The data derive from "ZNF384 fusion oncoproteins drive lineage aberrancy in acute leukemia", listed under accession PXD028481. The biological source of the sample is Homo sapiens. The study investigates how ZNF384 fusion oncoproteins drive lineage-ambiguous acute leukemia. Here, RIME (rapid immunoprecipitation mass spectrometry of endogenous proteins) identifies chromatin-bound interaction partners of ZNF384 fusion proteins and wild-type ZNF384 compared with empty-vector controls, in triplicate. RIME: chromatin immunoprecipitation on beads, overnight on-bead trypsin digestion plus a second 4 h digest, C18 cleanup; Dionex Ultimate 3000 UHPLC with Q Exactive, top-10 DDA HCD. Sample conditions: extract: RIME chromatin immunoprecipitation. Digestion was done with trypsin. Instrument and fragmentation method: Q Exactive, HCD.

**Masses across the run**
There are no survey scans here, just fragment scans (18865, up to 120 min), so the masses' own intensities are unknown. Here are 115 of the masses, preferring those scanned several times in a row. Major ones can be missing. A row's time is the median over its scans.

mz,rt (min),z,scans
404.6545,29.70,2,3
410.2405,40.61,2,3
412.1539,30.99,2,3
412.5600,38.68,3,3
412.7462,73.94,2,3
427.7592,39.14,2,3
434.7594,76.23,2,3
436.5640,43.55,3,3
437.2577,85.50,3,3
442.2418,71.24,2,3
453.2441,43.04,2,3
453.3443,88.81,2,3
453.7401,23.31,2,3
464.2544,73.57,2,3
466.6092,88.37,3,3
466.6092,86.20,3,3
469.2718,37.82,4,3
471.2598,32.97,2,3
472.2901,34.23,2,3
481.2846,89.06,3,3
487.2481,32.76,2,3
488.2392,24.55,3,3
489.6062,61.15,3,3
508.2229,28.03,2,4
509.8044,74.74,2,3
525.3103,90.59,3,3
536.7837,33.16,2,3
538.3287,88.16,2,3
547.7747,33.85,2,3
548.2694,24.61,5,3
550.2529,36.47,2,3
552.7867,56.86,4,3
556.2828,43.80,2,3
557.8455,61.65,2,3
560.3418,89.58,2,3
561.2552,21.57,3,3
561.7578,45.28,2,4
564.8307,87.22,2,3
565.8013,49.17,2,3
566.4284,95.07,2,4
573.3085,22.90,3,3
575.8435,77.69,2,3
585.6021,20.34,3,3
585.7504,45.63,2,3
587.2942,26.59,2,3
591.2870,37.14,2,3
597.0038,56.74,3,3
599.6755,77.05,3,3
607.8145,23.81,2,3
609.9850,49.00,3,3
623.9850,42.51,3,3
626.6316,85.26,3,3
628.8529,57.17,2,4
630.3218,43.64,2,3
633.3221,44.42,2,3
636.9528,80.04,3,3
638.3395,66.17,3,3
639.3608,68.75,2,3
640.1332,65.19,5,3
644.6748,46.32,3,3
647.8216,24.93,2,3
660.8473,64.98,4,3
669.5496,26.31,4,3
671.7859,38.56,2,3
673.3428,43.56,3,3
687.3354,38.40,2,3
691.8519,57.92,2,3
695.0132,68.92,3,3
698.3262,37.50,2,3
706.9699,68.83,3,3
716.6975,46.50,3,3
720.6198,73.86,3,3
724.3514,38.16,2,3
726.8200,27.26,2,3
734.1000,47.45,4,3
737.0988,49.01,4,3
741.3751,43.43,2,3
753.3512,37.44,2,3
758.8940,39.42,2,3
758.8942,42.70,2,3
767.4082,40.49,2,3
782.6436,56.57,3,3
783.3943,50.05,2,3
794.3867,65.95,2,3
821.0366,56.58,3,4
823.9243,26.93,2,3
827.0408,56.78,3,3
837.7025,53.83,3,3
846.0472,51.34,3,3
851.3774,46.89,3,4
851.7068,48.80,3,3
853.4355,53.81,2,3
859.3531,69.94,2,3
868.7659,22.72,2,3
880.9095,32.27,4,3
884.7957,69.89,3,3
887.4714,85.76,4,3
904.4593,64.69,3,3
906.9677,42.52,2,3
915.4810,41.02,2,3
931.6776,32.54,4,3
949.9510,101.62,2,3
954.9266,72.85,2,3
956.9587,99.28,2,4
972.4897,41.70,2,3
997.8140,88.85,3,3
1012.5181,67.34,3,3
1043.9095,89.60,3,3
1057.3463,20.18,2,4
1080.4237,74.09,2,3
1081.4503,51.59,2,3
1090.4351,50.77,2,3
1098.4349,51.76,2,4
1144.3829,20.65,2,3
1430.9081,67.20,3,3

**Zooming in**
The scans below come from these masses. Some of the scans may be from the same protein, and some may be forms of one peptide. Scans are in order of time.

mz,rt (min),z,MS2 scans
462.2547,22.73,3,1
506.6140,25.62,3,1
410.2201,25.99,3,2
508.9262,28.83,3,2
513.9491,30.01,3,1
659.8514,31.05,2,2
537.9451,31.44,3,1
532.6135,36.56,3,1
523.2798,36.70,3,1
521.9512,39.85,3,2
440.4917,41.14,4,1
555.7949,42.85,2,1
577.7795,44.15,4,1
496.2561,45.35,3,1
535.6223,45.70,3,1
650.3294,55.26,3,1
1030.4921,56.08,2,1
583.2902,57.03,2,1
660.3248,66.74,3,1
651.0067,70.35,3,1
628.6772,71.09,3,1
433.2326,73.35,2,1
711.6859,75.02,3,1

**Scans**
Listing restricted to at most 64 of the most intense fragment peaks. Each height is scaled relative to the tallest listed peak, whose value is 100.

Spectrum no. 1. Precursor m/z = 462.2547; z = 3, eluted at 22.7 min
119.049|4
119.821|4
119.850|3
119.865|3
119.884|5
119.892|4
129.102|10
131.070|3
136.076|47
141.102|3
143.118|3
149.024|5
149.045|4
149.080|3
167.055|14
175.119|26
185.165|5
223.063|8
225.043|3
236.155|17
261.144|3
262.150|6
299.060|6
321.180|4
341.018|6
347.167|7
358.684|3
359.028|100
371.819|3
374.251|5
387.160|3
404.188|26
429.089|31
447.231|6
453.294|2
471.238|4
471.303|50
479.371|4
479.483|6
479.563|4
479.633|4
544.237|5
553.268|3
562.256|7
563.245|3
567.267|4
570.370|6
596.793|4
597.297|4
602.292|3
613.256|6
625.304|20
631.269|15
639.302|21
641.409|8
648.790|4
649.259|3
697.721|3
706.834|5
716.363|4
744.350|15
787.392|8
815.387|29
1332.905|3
Peptide candidates:
* REEESLAVPAKR, probability 0.99
Labelled peaks:
175.119 → y(1)
374.251 → y(3)
471.303 → y(4)
236.155 → y(4)++
570.370 → y(5)
641.409 → y(6)
544.237 → b(4)
631.269 → b(5)
744.350 → b(6)
815.387 → b(7)
453.294 → y(4)-H2O
613.256 → b(5)-H2O
787.392 → a(7)

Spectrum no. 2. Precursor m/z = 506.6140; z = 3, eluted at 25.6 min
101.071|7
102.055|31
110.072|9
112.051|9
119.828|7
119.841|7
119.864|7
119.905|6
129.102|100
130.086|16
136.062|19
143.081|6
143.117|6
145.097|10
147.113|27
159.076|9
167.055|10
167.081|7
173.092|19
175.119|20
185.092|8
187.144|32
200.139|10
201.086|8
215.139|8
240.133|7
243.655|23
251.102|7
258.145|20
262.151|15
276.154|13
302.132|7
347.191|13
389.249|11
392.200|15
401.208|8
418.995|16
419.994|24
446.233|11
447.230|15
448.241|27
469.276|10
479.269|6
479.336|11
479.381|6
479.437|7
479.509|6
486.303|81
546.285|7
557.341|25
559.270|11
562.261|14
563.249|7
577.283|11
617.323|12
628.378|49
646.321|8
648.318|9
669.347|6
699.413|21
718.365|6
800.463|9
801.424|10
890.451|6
Peptide candidates:
* AKATSSATTAAAPTLR, probability 0.99
Labelled peaks:
175.119 → y(1)
389.249 → y(3)
486.303 → y(4)
243.655 → y(4)++
557.341 → y(5)
628.378 → y(6)
699.413 → y(7)
800.463 → y(8)
200.139 → b(2)
546.285 → b(6)
617.323 → b(7)
718.365 → b(8)
890.451 → b(10)
469.276 → y(4)-NH3
401.208 → b(9)-H2O++
240.133 → internal-AAP

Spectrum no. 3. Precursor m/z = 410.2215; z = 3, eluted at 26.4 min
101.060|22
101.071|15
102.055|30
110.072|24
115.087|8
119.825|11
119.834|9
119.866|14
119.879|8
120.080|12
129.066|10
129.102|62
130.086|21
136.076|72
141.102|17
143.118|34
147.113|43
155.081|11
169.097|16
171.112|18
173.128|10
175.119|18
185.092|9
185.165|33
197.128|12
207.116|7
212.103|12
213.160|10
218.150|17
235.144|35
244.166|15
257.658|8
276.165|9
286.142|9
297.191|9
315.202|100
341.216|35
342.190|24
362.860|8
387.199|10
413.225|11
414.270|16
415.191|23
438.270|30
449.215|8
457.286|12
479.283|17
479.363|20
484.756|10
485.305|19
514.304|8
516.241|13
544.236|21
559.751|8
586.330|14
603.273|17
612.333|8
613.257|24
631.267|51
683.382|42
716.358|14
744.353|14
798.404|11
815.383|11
Relative to scan 1, this peptide measures about 156.10 Da lighter. Recurring here: that scan's b(4), b(5), b(6) and b(7). Moved by the same mass: that scan's y(3) to 218.150 (y(2) here), y(4) to 315.202 (y(3) here), y(5) to 414.270 (y(4) here), y(6) to 485.305 (y(5) here).
Peptide candidates:
* REEESLAVPAK, probability 0.99
Labelled peaks:
147.113 → y(1)
218.150 → y(2)
315.202 → y(3)
414.270 → y(4)
485.305 → y(5)
415.191 → b(3)
544.236 → b(4)
631.267 → b(5)
744.353 → b(6)
815.383 → b(7)
129.102 → y(1)-H2O
130.086 → y(1)-NH3
297.191 → y(3)-H2O
613.257 → b(5)-H2O
449.215 → b(8)-NH3++
387.199 → a(3)
516.241 → a(4)
603.273 → a(5)
716.358 → a(6)
102.055 → immonium E

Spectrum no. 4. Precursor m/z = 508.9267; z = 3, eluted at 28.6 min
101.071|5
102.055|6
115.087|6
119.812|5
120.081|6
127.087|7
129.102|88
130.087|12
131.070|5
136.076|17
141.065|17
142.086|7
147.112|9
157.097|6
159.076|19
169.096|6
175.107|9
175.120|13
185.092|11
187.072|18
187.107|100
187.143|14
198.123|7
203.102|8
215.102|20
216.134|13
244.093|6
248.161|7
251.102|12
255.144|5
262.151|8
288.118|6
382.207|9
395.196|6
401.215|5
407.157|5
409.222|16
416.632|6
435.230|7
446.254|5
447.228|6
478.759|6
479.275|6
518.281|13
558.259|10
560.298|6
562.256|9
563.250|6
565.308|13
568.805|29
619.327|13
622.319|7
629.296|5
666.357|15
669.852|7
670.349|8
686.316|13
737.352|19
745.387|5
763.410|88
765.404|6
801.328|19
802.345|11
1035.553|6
Peptide candidates:
* ADTTTGSKPTGVFSR, probability 0.99
Labelled peaks:
175.120 → y(1)
262.151 → y(2)
409.222 → y(3)
565.308 → y(5)
666.357 → y(6)
763.410 → y(7)
382.207 → y(7)++
446.254 → y(8)++
1035.553 → y(10)
518.281 → y(10)++
568.805 → y(11)++
619.327 → y(12)++
669.852 → y(13)++
187.072 → b(2)
288.118 → b(3)
560.298 → y(11)-NH3++
159.076 → a(2)
120.081 → immonium F
670.349 → y(13)++ M+1
Further peaks fit a co-eluting peptide: DVDGAYM(ox)TK (2+, m/z 508.22): y(1) 147.112, b(2) 215.102, y(2) 248.161, y(3) 395.196, y(4) 558.259, y(5) 629.296, y(6) 686.316

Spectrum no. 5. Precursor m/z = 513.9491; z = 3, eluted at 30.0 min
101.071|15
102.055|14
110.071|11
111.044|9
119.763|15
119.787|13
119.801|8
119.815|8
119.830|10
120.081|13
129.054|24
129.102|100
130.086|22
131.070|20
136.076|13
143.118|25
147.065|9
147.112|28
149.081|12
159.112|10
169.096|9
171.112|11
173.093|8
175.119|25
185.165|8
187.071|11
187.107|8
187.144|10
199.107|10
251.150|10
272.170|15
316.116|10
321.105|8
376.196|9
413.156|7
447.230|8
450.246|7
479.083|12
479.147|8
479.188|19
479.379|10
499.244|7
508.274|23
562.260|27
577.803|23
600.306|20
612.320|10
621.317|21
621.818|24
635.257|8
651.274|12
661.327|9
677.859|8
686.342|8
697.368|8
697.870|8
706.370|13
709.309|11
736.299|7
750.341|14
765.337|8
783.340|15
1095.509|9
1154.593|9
Peptide candidates:
* KGISPMNRPPLSDK, probability 0.90
Labelled peaks:
147.112 → y(1)
1154.593 → y(10)
577.803 → y(10)++
621.317 → y(11)++
677.859 → y(12)++
706.370 → y(13)++
697.368 → b(13)++
129.102 → y(1)-H2O
130.086 → y(1)-NH3
169.096 → b(2)-NH3
508.274 → precursor-NH3+++
499.244 → internal-PMNR
621.818 → y(11)++ M+1
697.870 → b(13)++ M+1

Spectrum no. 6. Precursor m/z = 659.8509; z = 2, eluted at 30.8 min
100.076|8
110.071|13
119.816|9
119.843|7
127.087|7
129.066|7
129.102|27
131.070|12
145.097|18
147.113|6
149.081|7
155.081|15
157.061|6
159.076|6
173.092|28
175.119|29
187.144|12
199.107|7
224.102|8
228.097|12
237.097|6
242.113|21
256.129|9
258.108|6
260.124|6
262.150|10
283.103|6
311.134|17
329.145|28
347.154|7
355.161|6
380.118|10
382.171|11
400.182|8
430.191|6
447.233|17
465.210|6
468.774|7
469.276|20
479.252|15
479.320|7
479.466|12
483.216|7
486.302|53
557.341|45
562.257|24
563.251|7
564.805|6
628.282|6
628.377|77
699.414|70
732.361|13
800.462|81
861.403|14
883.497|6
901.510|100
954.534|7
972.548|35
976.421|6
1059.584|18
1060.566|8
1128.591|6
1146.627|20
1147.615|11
Compared with scan 2, the neutral mass is about 199.13 Da lighter. Shared peaks include that scan's y(1), y(4), y(5), y(6), y(7) and y(8). Moved by the same mass: that scan's b(6) to 347.154 (b(4) here).
Peptide candidates:
* ATSSATTAAAPTLR, probability 0.99
Labelled peaks:
175.119 → y(1)
486.302 → y(4)
557.341 → y(5)
628.377 → y(6)
699.414 → y(7)
800.462 → y(8)
901.510 → y(9)
972.548 → y(10)
1059.584 → y(11)
173.092 → b(2)
260.124 → b(3)
347.154 → b(4)
469.276 → y(4)-NH3
883.497 → y(9)-H2O
954.534 → y(10)-H2O
1128.591 → y(12)-H2O
564.805 → y(12)-H2O++
155.081 → b(2)-H2O
242.113 → b(3)-H2O
329.145 → b(4)-H2O
400.182 → b(5)-H2O
145.097 → a(2)
159.076 → internal-SA
199.107 → internal-PT

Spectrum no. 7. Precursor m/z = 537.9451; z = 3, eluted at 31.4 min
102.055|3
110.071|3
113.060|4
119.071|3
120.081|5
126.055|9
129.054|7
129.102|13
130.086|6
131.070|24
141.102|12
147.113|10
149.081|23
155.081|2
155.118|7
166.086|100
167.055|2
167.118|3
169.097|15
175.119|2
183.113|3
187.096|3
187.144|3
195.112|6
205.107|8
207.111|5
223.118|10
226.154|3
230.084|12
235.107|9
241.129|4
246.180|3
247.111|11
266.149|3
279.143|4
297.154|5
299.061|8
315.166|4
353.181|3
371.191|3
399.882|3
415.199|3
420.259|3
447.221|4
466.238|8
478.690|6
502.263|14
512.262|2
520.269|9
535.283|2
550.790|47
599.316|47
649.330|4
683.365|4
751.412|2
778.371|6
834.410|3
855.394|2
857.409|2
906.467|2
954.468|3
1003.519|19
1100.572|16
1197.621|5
Peptide candidates:
* VM(ox)PAPPPKENAW(diox)VK, probability 0.90
Labelled peaks:
147.113 → y(1)
246.180 → y(2)
535.283 → y(4)
649.330 → y(5)
778.371 → y(6)
906.467 → y(7)
1003.519 → y(8)
502.263 → y(8)++
1100.572 → y(9)
550.790 → y(9)++
1197.621 → y(10)
599.316 → y(10)++
683.365 → y(12)++
247.111 → b(2)
415.199 → b(4)
129.102 → y(1)-H2O
130.086 → y(1)-NH3
447.221 → y(3)-NH3
183.113 → b(2)-CH4SO
266.149 → internal-PAP
420.259 → internal-PPPK
102.055 → immonium E

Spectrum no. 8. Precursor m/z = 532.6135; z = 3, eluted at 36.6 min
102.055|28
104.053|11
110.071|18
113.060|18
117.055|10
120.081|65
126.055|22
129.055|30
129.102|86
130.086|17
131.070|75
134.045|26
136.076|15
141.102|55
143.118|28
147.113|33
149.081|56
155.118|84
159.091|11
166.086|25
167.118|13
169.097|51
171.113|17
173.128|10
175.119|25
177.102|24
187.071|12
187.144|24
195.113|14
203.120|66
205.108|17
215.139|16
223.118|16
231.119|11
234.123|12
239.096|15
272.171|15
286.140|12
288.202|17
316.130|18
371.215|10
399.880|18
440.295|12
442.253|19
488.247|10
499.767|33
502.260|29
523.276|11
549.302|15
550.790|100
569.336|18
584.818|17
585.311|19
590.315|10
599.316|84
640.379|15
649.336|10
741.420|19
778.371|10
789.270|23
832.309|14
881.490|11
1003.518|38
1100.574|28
Against scan 7, the neutral mass is about 15.99 Da lighter. Recurring here: that scan's y(1), y(5), y(6), y(8), y(8)++, y(9), y(9)++ and y(10)++. Moved by the same mass: that scan's b(2) to 231.119.
Peptide candidates:
* VMPAPPPKENAW(diox)VK, probability 0.85
* something unlisted, probability 0.15
Labelled peaks:
147.113 → y(1)
649.336 → y(5)
778.371 → y(6)
1003.518 → y(8)
502.260 → y(8)++
1100.574 → y(9)
550.790 → y(9)++
599.316 → y(10)++
231.119 → b(2)
129.102 → y(1)-H2O
130.086 → y(1)-NH3
590.315 → y(10)-H2O++
203.120 → a(2)
549.302 → internal-PPPKE
102.055 → immonium E
104.053 → immonium M
159.091 → immonium W

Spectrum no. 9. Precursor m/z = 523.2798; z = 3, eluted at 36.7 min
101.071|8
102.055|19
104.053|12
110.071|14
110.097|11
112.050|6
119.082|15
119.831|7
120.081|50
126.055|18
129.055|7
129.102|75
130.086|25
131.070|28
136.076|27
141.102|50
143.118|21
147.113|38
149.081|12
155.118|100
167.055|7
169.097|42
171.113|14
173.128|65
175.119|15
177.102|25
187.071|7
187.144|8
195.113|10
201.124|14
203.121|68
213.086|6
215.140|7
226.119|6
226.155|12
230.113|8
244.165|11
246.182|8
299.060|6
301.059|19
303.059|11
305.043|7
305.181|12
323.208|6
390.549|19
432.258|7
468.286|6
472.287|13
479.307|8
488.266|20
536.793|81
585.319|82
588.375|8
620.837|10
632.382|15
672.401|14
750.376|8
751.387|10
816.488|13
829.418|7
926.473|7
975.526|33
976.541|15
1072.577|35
Relative to scan 8, this peptide measures about 28.00 Da lighter. The peaks in common include scan 8's y(1). Moved by the same mass, divided by the ion's charge: that scan's y(6) to 750.376, y(8) to 975.526, y(8)++ to 488.266, y(9) to 1072.577, y(9)++ to 536.793.
Peptide candidates:
* VMPAPPPKENAW(kyn)VK, probability 0.55
* something unlisted, probability 0.45
Labelled peaks:
147.113 → y(1)
246.182 → y(2)
750.376 → y(6)
975.526 → y(8)
488.266 → y(8)++
1072.577 → y(9)
536.793 → y(9)++
585.319 → y(10)++
620.837 → y(11)++
129.102 → y(1)-H2O
130.086 → y(1)-NH3
203.121 → a(2)
323.208 → internal-PPK
102.055 → immonium E
104.053 → immonium M

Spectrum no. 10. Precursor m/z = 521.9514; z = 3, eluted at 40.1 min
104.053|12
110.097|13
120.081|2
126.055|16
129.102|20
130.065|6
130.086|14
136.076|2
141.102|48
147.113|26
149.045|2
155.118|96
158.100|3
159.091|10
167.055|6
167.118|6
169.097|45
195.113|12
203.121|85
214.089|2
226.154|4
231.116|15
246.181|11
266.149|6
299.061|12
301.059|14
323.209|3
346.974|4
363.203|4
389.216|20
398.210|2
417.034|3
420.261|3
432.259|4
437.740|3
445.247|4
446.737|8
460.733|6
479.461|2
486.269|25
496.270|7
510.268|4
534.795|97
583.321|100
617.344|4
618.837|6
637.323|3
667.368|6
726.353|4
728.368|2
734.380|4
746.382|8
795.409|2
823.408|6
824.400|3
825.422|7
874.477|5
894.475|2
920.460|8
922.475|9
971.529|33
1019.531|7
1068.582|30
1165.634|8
Against scan 8, this peptide measures about 31.99 Da lighter. Recurring here: scan 8's b(2) and y(1). Moved by the same mass, divided by the ion's charge: that scan's y(5) to 617.344, y(6) to 746.382, y(8) to 971.529, y(8)++ to 486.269, y(9) to 1068.582.
Peptide candidates:
* VMPAPPPKENAWVK, probability 0.99
Labelled peaks:
147.113 → y(1)
246.181 → y(2)
432.259 → y(3)
617.344 → y(5)
746.382 → y(6)
874.477 → y(7)
437.740 → y(7)++
971.529 → y(8)
486.269 → y(8)++
1068.582 → y(9)
534.795 → y(9)++
1165.634 → y(10)
583.321 → y(10)++
618.837 → y(11)++
667.368 → y(12)++
445.247 → y(12)+++
231.116 → b(2)
129.102 → y(1)-H2O
130.086 → y(1)-NH3
728.368 → y(6)-H2O
203.121 → a(2)
141.102 → internal-PA-CO
167.118 → internal-PP-CO
169.097 → internal-PA
195.113 → internal-PP
226.154 → internal-PK
266.149 → internal-PAP
323.209 → internal-PPK
363.203 → internal-PAPP
420.261 → internal-PPPK
726.353 → internal-PKENAW
104.053 → immonium M
159.091 → immonium W

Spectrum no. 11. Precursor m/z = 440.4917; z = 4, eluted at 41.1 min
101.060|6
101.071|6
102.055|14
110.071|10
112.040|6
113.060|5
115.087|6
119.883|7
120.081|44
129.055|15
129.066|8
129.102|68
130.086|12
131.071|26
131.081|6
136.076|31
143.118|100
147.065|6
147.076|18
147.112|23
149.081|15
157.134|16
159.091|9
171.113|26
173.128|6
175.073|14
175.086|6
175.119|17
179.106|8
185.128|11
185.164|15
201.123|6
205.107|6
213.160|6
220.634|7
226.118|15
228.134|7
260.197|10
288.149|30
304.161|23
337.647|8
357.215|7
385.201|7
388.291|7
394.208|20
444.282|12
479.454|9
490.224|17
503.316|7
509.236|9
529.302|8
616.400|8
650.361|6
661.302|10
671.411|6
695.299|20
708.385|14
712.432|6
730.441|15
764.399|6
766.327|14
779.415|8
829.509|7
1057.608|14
Peptide candidates:
* GLSSDNKPMVNLDKLK, probability 0.99
Labelled peaks:
147.112 → y(1)
260.197 → y(2)
388.291 → y(3)
503.316 → y(4)
616.400 → y(5)
730.441 → y(6)
829.509 → y(7)
1057.608 → y(9)
529.302 → y(9)++
171.113 → b(2)
129.102 → y(1)-H2O
130.086 → y(1)-NH3
712.432 → y(6)-H2O
357.215 → y(6)-NH3++
143.118 → a(2)

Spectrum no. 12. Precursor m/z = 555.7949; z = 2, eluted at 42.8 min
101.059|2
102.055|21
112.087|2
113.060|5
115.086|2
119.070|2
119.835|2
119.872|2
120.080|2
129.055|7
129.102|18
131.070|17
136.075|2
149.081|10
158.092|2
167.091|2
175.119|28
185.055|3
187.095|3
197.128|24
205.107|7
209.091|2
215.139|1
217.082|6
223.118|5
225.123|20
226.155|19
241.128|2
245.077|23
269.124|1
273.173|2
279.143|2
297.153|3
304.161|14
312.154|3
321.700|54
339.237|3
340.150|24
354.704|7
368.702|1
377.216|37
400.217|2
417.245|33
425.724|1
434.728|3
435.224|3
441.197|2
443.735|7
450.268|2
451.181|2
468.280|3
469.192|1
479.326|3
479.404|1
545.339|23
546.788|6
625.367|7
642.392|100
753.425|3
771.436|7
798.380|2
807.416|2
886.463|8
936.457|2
Peptide candidates:
* (pyro)-QLDEPKLER, probability 0.99
Labelled peaks:
175.119 → y(1)
304.161 → y(2)
417.245 → y(3)
545.339 → y(4)
273.173 → y(4)++
642.392 → y(5)
321.700 → y(5)++
771.436 → y(6)
886.463 → y(7)
443.735 → y(7)++
225.123 → b(2)
340.150 → b(3)
469.192 → b(4)
807.416 → b(7)
936.457 → b(8)
158.092 → y(1)-NH3
400.217 → y(3)-NH3
625.367 → y(5)-NH3
753.425 → y(6)-H2O
377.216 → y(6)-H2O++
434.728 → y(7)-H2O++
435.224 → y(7)-NH3++
451.181 → b(4)-H2O
197.128 → a(2)
312.154 → a(3)
441.197 → a(4)
546.788 → precursor-H2O++
217.082 → internal-DE-CO
226.155 → internal-PK
245.077 → internal-DE
339.237 → internal-PKL
468.280 → internal-EPKL
102.055 → immonium E
112.087 → immonium R-NH3

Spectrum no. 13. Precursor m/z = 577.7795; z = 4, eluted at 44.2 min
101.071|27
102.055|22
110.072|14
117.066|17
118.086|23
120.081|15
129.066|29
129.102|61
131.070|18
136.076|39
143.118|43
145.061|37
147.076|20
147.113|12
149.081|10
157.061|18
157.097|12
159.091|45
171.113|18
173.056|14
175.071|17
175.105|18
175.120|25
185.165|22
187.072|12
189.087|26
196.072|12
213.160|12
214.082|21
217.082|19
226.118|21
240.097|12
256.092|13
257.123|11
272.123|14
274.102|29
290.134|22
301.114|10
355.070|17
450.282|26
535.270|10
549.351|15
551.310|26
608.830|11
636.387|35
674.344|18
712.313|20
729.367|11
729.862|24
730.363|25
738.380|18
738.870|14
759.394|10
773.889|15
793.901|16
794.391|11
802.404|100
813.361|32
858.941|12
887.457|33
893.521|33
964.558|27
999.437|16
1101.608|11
Peptide candidates:
* GSSSSEGLGAQMDHAGTVSVFKR, probability 0.99
Labelled peaks:
175.120 → y(1)
450.282 → y(3)
549.351 → y(4)
636.387 → y(5)
893.521 → y(8)
964.558 → y(9)
1101.608 → y(10)
551.310 → y(10)++
608.830 → y(11)++
674.344 → y(12)++
738.380 → y(13)++
773.889 → y(14)++
802.404 → y(15)++
535.270 → y(15)+++
858.941 → y(16)++
887.457 → y(17)++
145.061 → b(2)
729.367 → y(13)-H2O++
729.862 → y(13)-NH3++
793.901 → y(15)-NH3++
214.082 → b(3)-H2O
301.114 → b(4)-H2O
117.066 → a(2)
129.066 → internal-GA
143.118 → internal-GL-CO
147.076 → internal-SS-CO
157.061 → internal-SS-H2O
171.113 → internal-GL
175.071 → internal-SS
187.072 → internal-EG
189.087 → internal-SE-CO
217.082 → internal-SE
256.092 → internal-SEG-H2O
257.123 → internal-GAQ
274.102 → internal-SEG
101.071 → immonium Q
102.055 → immonium E
110.072 → immonium H
120.081 → immonium F
730.363 → y(13)-NH3++ M+1

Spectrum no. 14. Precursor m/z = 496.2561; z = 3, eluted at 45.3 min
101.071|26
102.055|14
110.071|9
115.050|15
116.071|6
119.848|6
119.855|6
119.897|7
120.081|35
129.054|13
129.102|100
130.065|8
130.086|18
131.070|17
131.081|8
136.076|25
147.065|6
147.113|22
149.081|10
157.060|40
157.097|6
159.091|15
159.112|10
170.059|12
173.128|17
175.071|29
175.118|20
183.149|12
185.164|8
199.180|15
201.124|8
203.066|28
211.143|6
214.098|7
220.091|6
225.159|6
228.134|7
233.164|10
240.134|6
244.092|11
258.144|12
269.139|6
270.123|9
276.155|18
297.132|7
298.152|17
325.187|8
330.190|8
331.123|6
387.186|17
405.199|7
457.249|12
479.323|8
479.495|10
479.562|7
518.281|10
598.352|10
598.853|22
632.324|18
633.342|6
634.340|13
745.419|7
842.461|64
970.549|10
Peptide candidates:
* SDQWKPLNLEEK, probability 0.99
Labelled peaks:
147.113 → y(1)
276.155 → y(2)
405.199 → y(3)
518.281 → y(4)
632.324 → y(5)
842.461 → y(7)
970.549 → y(8)
203.066 → b(2)
331.123 → b(3)
129.102 → y(1)-H2O
130.086 → y(1)-NH3
258.144 → y(2)-H2O
387.186 → y(3)-H2O
634.340 → y(10)-NH3++
175.071 → a(2)
325.187 → internal-PLN
101.071 → immonium Q
102.055 → immonium E
159.091 → immonium W

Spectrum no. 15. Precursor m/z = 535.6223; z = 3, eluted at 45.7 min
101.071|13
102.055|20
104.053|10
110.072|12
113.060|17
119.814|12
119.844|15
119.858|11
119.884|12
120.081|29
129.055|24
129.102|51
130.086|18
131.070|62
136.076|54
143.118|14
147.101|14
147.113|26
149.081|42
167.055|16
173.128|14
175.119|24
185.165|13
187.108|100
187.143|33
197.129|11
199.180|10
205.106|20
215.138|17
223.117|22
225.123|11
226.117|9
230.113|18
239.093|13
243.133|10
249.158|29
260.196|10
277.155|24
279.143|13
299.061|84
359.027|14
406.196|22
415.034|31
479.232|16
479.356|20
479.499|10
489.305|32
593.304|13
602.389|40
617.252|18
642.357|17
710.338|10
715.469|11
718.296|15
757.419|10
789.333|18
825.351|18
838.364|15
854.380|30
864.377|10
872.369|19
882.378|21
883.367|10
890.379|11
Peptide candidates:
* SRDEETATIITQLK, probability 0.99
Labelled peaks:
147.113 → y(1)
260.196 → y(2)
489.305 → y(4)
602.389 → y(5)
715.469 → y(6)
617.252 → b(5)
718.296 → b(6)
789.333 → b(7)
890.379 → b(8)
129.102 → y(1)-H2O
130.086 → y(1)-NH3
872.369 → b(8)-H2O
101.071 → immonium Q
102.055 → immonium E

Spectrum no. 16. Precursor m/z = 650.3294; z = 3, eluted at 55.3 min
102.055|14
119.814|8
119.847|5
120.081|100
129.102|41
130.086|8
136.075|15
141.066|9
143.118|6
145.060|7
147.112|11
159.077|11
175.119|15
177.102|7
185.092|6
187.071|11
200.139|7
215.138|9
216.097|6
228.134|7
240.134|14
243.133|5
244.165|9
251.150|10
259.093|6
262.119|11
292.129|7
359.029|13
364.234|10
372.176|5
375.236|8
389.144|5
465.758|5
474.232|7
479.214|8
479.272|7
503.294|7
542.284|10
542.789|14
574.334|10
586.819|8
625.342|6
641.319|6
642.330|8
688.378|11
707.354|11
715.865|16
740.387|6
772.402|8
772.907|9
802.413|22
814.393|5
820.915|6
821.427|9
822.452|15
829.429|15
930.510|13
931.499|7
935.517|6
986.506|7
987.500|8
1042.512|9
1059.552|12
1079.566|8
Peptide candidates:
* SGFNLEELEKNNAQSIR, probability 0.99
Labelled peaks:
175.119 → y(1)
375.236 → y(3)
503.294 → y(4)
574.334 → y(5)
688.378 → y(6)
802.413 → y(7)
930.510 → y(8)
465.758 → y(8)++
1059.552 → y(9)
586.819 → y(10)++
715.865 → y(12)++
772.402 → y(13)++
829.429 → y(14)++
145.060 → b(2)
292.129 → b(3)
1042.512 → y(9)-NH3
642.330 → y(11)-H2O++
707.354 → y(12)-NH3++
820.915 → y(14)-NH3++
389.144 → b(4)-NH3
200.139 → internal-NL-CO
215.138 → internal-LE-CO
216.097 → internal-QS
228.134 → internal-NL
243.133 → internal-LE
259.093 → internal-EE
262.119 → internal-FN
372.176 → internal-LEE
102.055 → immonium E
120.081 → immonium F
772.907 → y(13)++ M+1

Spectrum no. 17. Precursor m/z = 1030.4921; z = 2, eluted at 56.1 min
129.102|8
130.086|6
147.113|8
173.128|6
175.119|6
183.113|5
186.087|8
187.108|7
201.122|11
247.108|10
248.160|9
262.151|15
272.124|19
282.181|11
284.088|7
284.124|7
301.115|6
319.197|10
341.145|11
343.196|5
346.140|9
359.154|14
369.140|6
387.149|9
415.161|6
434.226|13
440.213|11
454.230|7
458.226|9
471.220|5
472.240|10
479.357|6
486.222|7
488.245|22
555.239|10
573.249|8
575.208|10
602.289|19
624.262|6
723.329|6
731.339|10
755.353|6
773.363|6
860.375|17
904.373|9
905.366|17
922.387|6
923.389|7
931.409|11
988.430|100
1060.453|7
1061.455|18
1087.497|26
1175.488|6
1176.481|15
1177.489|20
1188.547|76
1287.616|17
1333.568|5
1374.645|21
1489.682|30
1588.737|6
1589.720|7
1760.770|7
Peptide candidates:
* ISVGDVDSVTVGAEENPESR, probability 0.99
Labelled peaks:
175.119 → y(1)
262.151 → y(2)
488.245 → y(4)
602.289 → y(5)
731.339 → y(6)
860.375 → y(7)
931.409 → y(8)
988.430 → y(9)
1087.497 → y(10)
1188.547 → y(11)
1287.616 → y(12)
1374.645 → y(13)
1489.682 → y(14)
1588.737 → y(15)
1760.770 → y(17)
201.122 → b(2)
472.240 → b(5)
773.363 → b(8)
471.220 → y(4)-NH3
183.113 → b(2)-H2O
282.181 → b(3)-H2O
454.230 → b(5)-H2O
755.353 → b(8)-H2O
173.128 → a(2)
187.108 → internal-SV
272.124 → internal-VGD
341.145 → internal-ENP
359.154 → internal-SVGD
387.149 → internal-GDVD

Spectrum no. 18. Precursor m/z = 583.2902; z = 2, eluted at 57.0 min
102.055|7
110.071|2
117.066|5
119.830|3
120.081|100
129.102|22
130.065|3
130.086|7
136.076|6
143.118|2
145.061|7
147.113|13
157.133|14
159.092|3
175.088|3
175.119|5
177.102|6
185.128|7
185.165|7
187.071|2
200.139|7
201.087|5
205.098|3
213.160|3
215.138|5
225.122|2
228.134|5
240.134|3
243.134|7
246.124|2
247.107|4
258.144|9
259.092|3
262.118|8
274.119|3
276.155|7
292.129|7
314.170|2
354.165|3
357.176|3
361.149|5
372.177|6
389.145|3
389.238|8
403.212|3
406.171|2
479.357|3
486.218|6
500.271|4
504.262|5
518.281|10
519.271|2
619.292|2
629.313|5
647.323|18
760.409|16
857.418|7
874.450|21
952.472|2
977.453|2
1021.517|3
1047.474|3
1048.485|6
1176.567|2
Against scan 16, the neutral mass is about 783.40 Da lighter. Recurring here: scan 16's b(2) and b(3). Shifted by that mass: that scan's y(8) to 147.113 (y(1) here), y(9) to 276.155 (y(2) here).
Peptide candidates:
* SGFNLEELEK, probability 0.99
Labelled peaks:
147.113 → y(1)
276.155 → y(2)
389.238 → y(3)
518.281 → y(4)
647.323 → y(5)
760.409 → y(6)
874.450 → y(7)
1021.517 → y(8)
145.061 → b(2)
292.129 → b(3)
406.171 → b(4)
129.102 → y(1)-H2O
130.086 → y(1)-NH3
258.144 → y(2)-H2O
500.271 → y(4)-H2O
629.313 → y(5)-H2O
857.418 → y(7)-NH3
274.119 → b(3)-H2O
389.145 → b(4)-NH3
117.066 → a(2)
177.102 → internal-GF-CO
200.139 → internal-NL-CO
205.098 → internal-GF
215.138 → internal-LE-CO
225.122 → internal-LE-H2O
228.134 → internal-NL
243.134 → internal-LE
259.092 → internal-EE
262.118 → internal-FN
354.165 → internal-LEE-H2O
357.176 → internal-NLE
372.177 → internal-LEE
486.218 → internal-NLEE
102.055 → immonium E
120.081 → immonium F

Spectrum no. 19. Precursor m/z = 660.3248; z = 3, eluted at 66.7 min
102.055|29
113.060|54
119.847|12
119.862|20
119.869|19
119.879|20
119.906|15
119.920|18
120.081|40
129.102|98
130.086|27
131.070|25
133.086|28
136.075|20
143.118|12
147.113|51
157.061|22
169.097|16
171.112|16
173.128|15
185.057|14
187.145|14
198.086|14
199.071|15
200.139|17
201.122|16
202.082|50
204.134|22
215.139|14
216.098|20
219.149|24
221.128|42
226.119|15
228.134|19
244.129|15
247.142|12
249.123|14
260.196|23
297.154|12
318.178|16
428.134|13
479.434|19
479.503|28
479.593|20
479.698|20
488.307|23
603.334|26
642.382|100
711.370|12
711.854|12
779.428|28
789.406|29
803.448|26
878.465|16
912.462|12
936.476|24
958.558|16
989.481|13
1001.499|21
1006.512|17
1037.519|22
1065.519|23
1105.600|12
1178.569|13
Peptide candidates:
* SNENLDKIDM(ox)SLDDIIK, probability 0.99
Labelled peaks:
147.113 → y(1)
260.196 → y(2)
187.145 → y(3)++
488.307 → y(4)
603.334 → y(5)
803.448 → y(7)
1065.519 → y(9)
711.370 → y(12)++
202.082 → b(2)
129.102 → y(1)-H2O
130.086 → y(1)-NH3
185.057 → b(2)-NH3
428.134 → b(4)-NH3
102.055 → immonium E

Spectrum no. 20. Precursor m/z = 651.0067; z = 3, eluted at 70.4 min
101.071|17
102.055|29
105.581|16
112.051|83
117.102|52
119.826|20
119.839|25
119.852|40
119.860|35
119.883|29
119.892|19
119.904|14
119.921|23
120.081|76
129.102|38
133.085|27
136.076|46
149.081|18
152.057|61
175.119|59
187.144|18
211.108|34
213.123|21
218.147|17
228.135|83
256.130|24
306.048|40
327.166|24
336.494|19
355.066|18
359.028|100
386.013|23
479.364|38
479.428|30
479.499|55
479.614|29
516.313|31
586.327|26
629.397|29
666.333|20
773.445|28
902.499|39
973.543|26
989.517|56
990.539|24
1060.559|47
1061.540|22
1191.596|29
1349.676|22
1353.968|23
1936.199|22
Peptide candidates:
* VQLNFSAMASELEEVKR, probability 0.99
Labelled peaks:
175.119 → y(1)
773.445 → y(6)
902.499 → y(7)
989.517 → y(8)
1060.559 → y(9)
1191.596 → y(10)
1349.676 → y(12)
228.135 → b(2)
666.333 → y(12)-H2O++
211.108 → b(2)-NH3
101.071 → immonium Q
102.055 → immonium E
120.081 → immonium F

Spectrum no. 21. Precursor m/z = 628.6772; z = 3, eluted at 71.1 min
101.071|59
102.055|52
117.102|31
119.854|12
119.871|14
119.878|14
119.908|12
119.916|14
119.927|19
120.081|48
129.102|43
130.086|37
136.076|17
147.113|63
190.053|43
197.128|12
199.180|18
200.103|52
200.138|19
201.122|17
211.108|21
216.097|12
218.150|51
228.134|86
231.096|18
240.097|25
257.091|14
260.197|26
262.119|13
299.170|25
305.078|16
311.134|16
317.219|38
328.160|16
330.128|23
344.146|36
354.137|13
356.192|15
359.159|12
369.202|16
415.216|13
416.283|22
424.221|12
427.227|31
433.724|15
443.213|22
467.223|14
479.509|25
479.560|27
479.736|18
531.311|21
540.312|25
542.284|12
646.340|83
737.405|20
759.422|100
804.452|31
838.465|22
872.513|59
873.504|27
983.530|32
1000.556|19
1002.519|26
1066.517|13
Peptide candidates:
* VQAQLNTEQLLDDVVAK, probability 0.99
Labelled peaks:
147.113 → y(1)
218.150 → y(2)
317.219 → y(3)
416.283 → y(4)
531.311 → y(5)
646.340 → y(6)
759.422 → y(7)
872.513 → y(8)
1000.556 → y(9)
228.134 → b(2)
299.170 → b(3)
427.227 → b(4)
540.312 → b(5)
129.102 → y(1)-H2O
130.086 → y(1)-NH3
201.122 → y(2)-NH3
983.530 → y(9)-NH3
211.108 → b(2)-NH3
200.138 → a(2)
200.103 → internal-QA
216.097 → internal-NT
231.096 → internal-TE
328.160 → internal-QAQ
330.128 → internal-DDV
344.146 → internal-LDD
356.192 → internal-QLN
443.213 → internal-LDDV
101.071 → immonium Q
102.055 → immonium E

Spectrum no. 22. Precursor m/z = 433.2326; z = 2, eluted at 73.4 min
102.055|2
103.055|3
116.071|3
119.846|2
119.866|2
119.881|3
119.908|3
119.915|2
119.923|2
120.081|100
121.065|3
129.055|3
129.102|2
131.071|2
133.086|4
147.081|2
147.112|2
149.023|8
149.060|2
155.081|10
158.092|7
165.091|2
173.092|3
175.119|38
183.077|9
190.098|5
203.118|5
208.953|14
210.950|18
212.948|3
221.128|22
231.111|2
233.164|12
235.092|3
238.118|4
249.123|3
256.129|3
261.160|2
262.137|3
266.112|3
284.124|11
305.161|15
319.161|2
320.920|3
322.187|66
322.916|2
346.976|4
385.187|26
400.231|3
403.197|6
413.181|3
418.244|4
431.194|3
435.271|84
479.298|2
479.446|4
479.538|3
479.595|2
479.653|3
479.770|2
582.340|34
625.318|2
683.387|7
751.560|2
Peptide candidates:
* (pyro)-QATFLFR, probability 0.99
Labelled peaks:
175.119 → y(1)
322.187 → y(2)
435.271 → y(3)
582.340 → y(4)
683.387 → y(5)
183.077 → b(2)
284.124 → b(3)
431.194 → b(4)
158.092 → y(1)-NH3
305.161 → y(2)-NH3
418.244 → y(3)-NH3
266.112 → b(3)-H2O
413.181 → b(4)-H2O
155.081 → a(2)
256.129 → a(3)
403.197 → a(4)
173.092 → internal-AT
221.128 → internal-TF-CO
231.111 → internal-TF-H2O
233.164 → internal-FL-CO
249.123 → internal-TF
261.160 → internal-FL
120.081 → immonium F

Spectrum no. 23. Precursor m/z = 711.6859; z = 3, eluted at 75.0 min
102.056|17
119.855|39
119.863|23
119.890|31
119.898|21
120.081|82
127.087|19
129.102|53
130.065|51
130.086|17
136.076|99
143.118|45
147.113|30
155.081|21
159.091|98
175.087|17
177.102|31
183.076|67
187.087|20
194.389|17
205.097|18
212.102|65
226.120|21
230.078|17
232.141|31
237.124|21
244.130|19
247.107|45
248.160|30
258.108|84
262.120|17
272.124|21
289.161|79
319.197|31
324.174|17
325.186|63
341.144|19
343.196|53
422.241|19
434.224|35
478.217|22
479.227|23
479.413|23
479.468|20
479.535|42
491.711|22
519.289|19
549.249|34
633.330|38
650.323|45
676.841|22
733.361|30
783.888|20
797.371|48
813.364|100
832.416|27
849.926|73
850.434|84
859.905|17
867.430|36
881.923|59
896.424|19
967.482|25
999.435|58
Peptide candidates:
* EAGIPPGPAVNYAVM(ox)FVDNR, probability 0.90
Labelled peaks:
289.161 → y(2)
650.323 → y(5)
797.371 → y(6)
896.424 → y(7)
881.923 → y(16)++
258.108 → b(3)
733.361 → y(6)-CH4SO
849.926 → y(16)-CH4SO++
183.076 → b(2)-H2O
102.056 → a(1)
226.120 → internal-GPA
325.186 → internal-GPAV
422.241 → internal-PGPAV
519.289 → internal-PPGPAV
120.081 → immonium F
136.076 → immonium Y
850.434 → y(16)-CH4SO++ M+1

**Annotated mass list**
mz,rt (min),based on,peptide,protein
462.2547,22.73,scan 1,REEESLAVPAKR,C19orf47
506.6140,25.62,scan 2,AKATSSATTAAAPTLR,C19orf47
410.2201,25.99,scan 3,REEESLAVPAK,C19orf47
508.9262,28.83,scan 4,ADTTTGSKPTGVFSR,C19orf47
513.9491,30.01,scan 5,KGISPMNRPPLSDK,FYTTD1
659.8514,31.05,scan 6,ATSSATTAAAPTLR,C19orf47
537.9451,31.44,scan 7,VM(ox)PAPPPKENAW(diox)VK,EIF4B
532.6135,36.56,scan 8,VMPAPPPKENAW(diox)VK,EIF4B
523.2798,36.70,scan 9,VMPAPPPKENAW(kyn)VK (uncertain),"EIF4B, if the peptide is right"
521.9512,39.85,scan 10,VMPAPPPKENAWVK,EIF4B
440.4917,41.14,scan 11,GLSSDNKPMVNLDKLK,SARNP
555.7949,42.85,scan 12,(pyro)-QLDEPKLER,EIF4B
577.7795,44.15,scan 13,GSSSSEGLGAQMDHAGTVSVFKR,C19orf47
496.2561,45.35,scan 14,SDQWKPLNLEEK,EIF4G1
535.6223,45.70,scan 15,SRDEETATIITQLK,CEP128
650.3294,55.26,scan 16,SGFNLEELEKNNAQSIR,GNL3
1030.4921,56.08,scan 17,ISVGDVDSVTVGAEENPESR,ZBTB34
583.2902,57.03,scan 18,SGFNLEELEK,GNL3
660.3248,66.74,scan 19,SNENLDKIDM(ox)SLDDIIK,FYTTD1
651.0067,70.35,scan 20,VQLNFSAMASELEEVKR,CEP128
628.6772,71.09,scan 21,VQAQLNTEQLLDDVVAK,FYTTD1
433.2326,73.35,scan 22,(pyro)-QATFLFR,FYTTD1
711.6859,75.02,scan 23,EAGIPPGPAVNYAVM(ox)FVDNR,C19orf47

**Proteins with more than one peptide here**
- Scans 1, 2, 3, 4, 6, 13 and 23: 7 peptides of Uncharacterized protein C19orf47 (C19orf47, Q8N9M1). These scans cover residues 54-73, 189-200, 251-265, 315-330 and 394-416 of its 422 residues.
- Scans 5, 19, 21 and 22: 4 peptides of UAP56-interacting factor (FYTTD1, Q96QD9). These scans cover residues 23-39, 115-128, 188-194 and 199-215 of its 318 residues.
- Scans 7, 8, 10 and 12: 2 peptides of Eukaryotic translation initiation factor 4B (EIF4B, P23588). These scans cover residues 390-398 and 473-486 of its 611 residues. Scan 9 may belong here too.
- Scans 15 and 20: 2 peptides of Centrosomal protein of 128 kDa (CEP128, Q6ZU80). These scans cover residues 370-386 and 674-687 of its 1094 residues.
- Scans 16 and 18: 2 peptides of Guanine nucleotide-binding protein-like 3 (GNL3, Q9BVP2). These scans cover residues 425-441 of its 549 residues.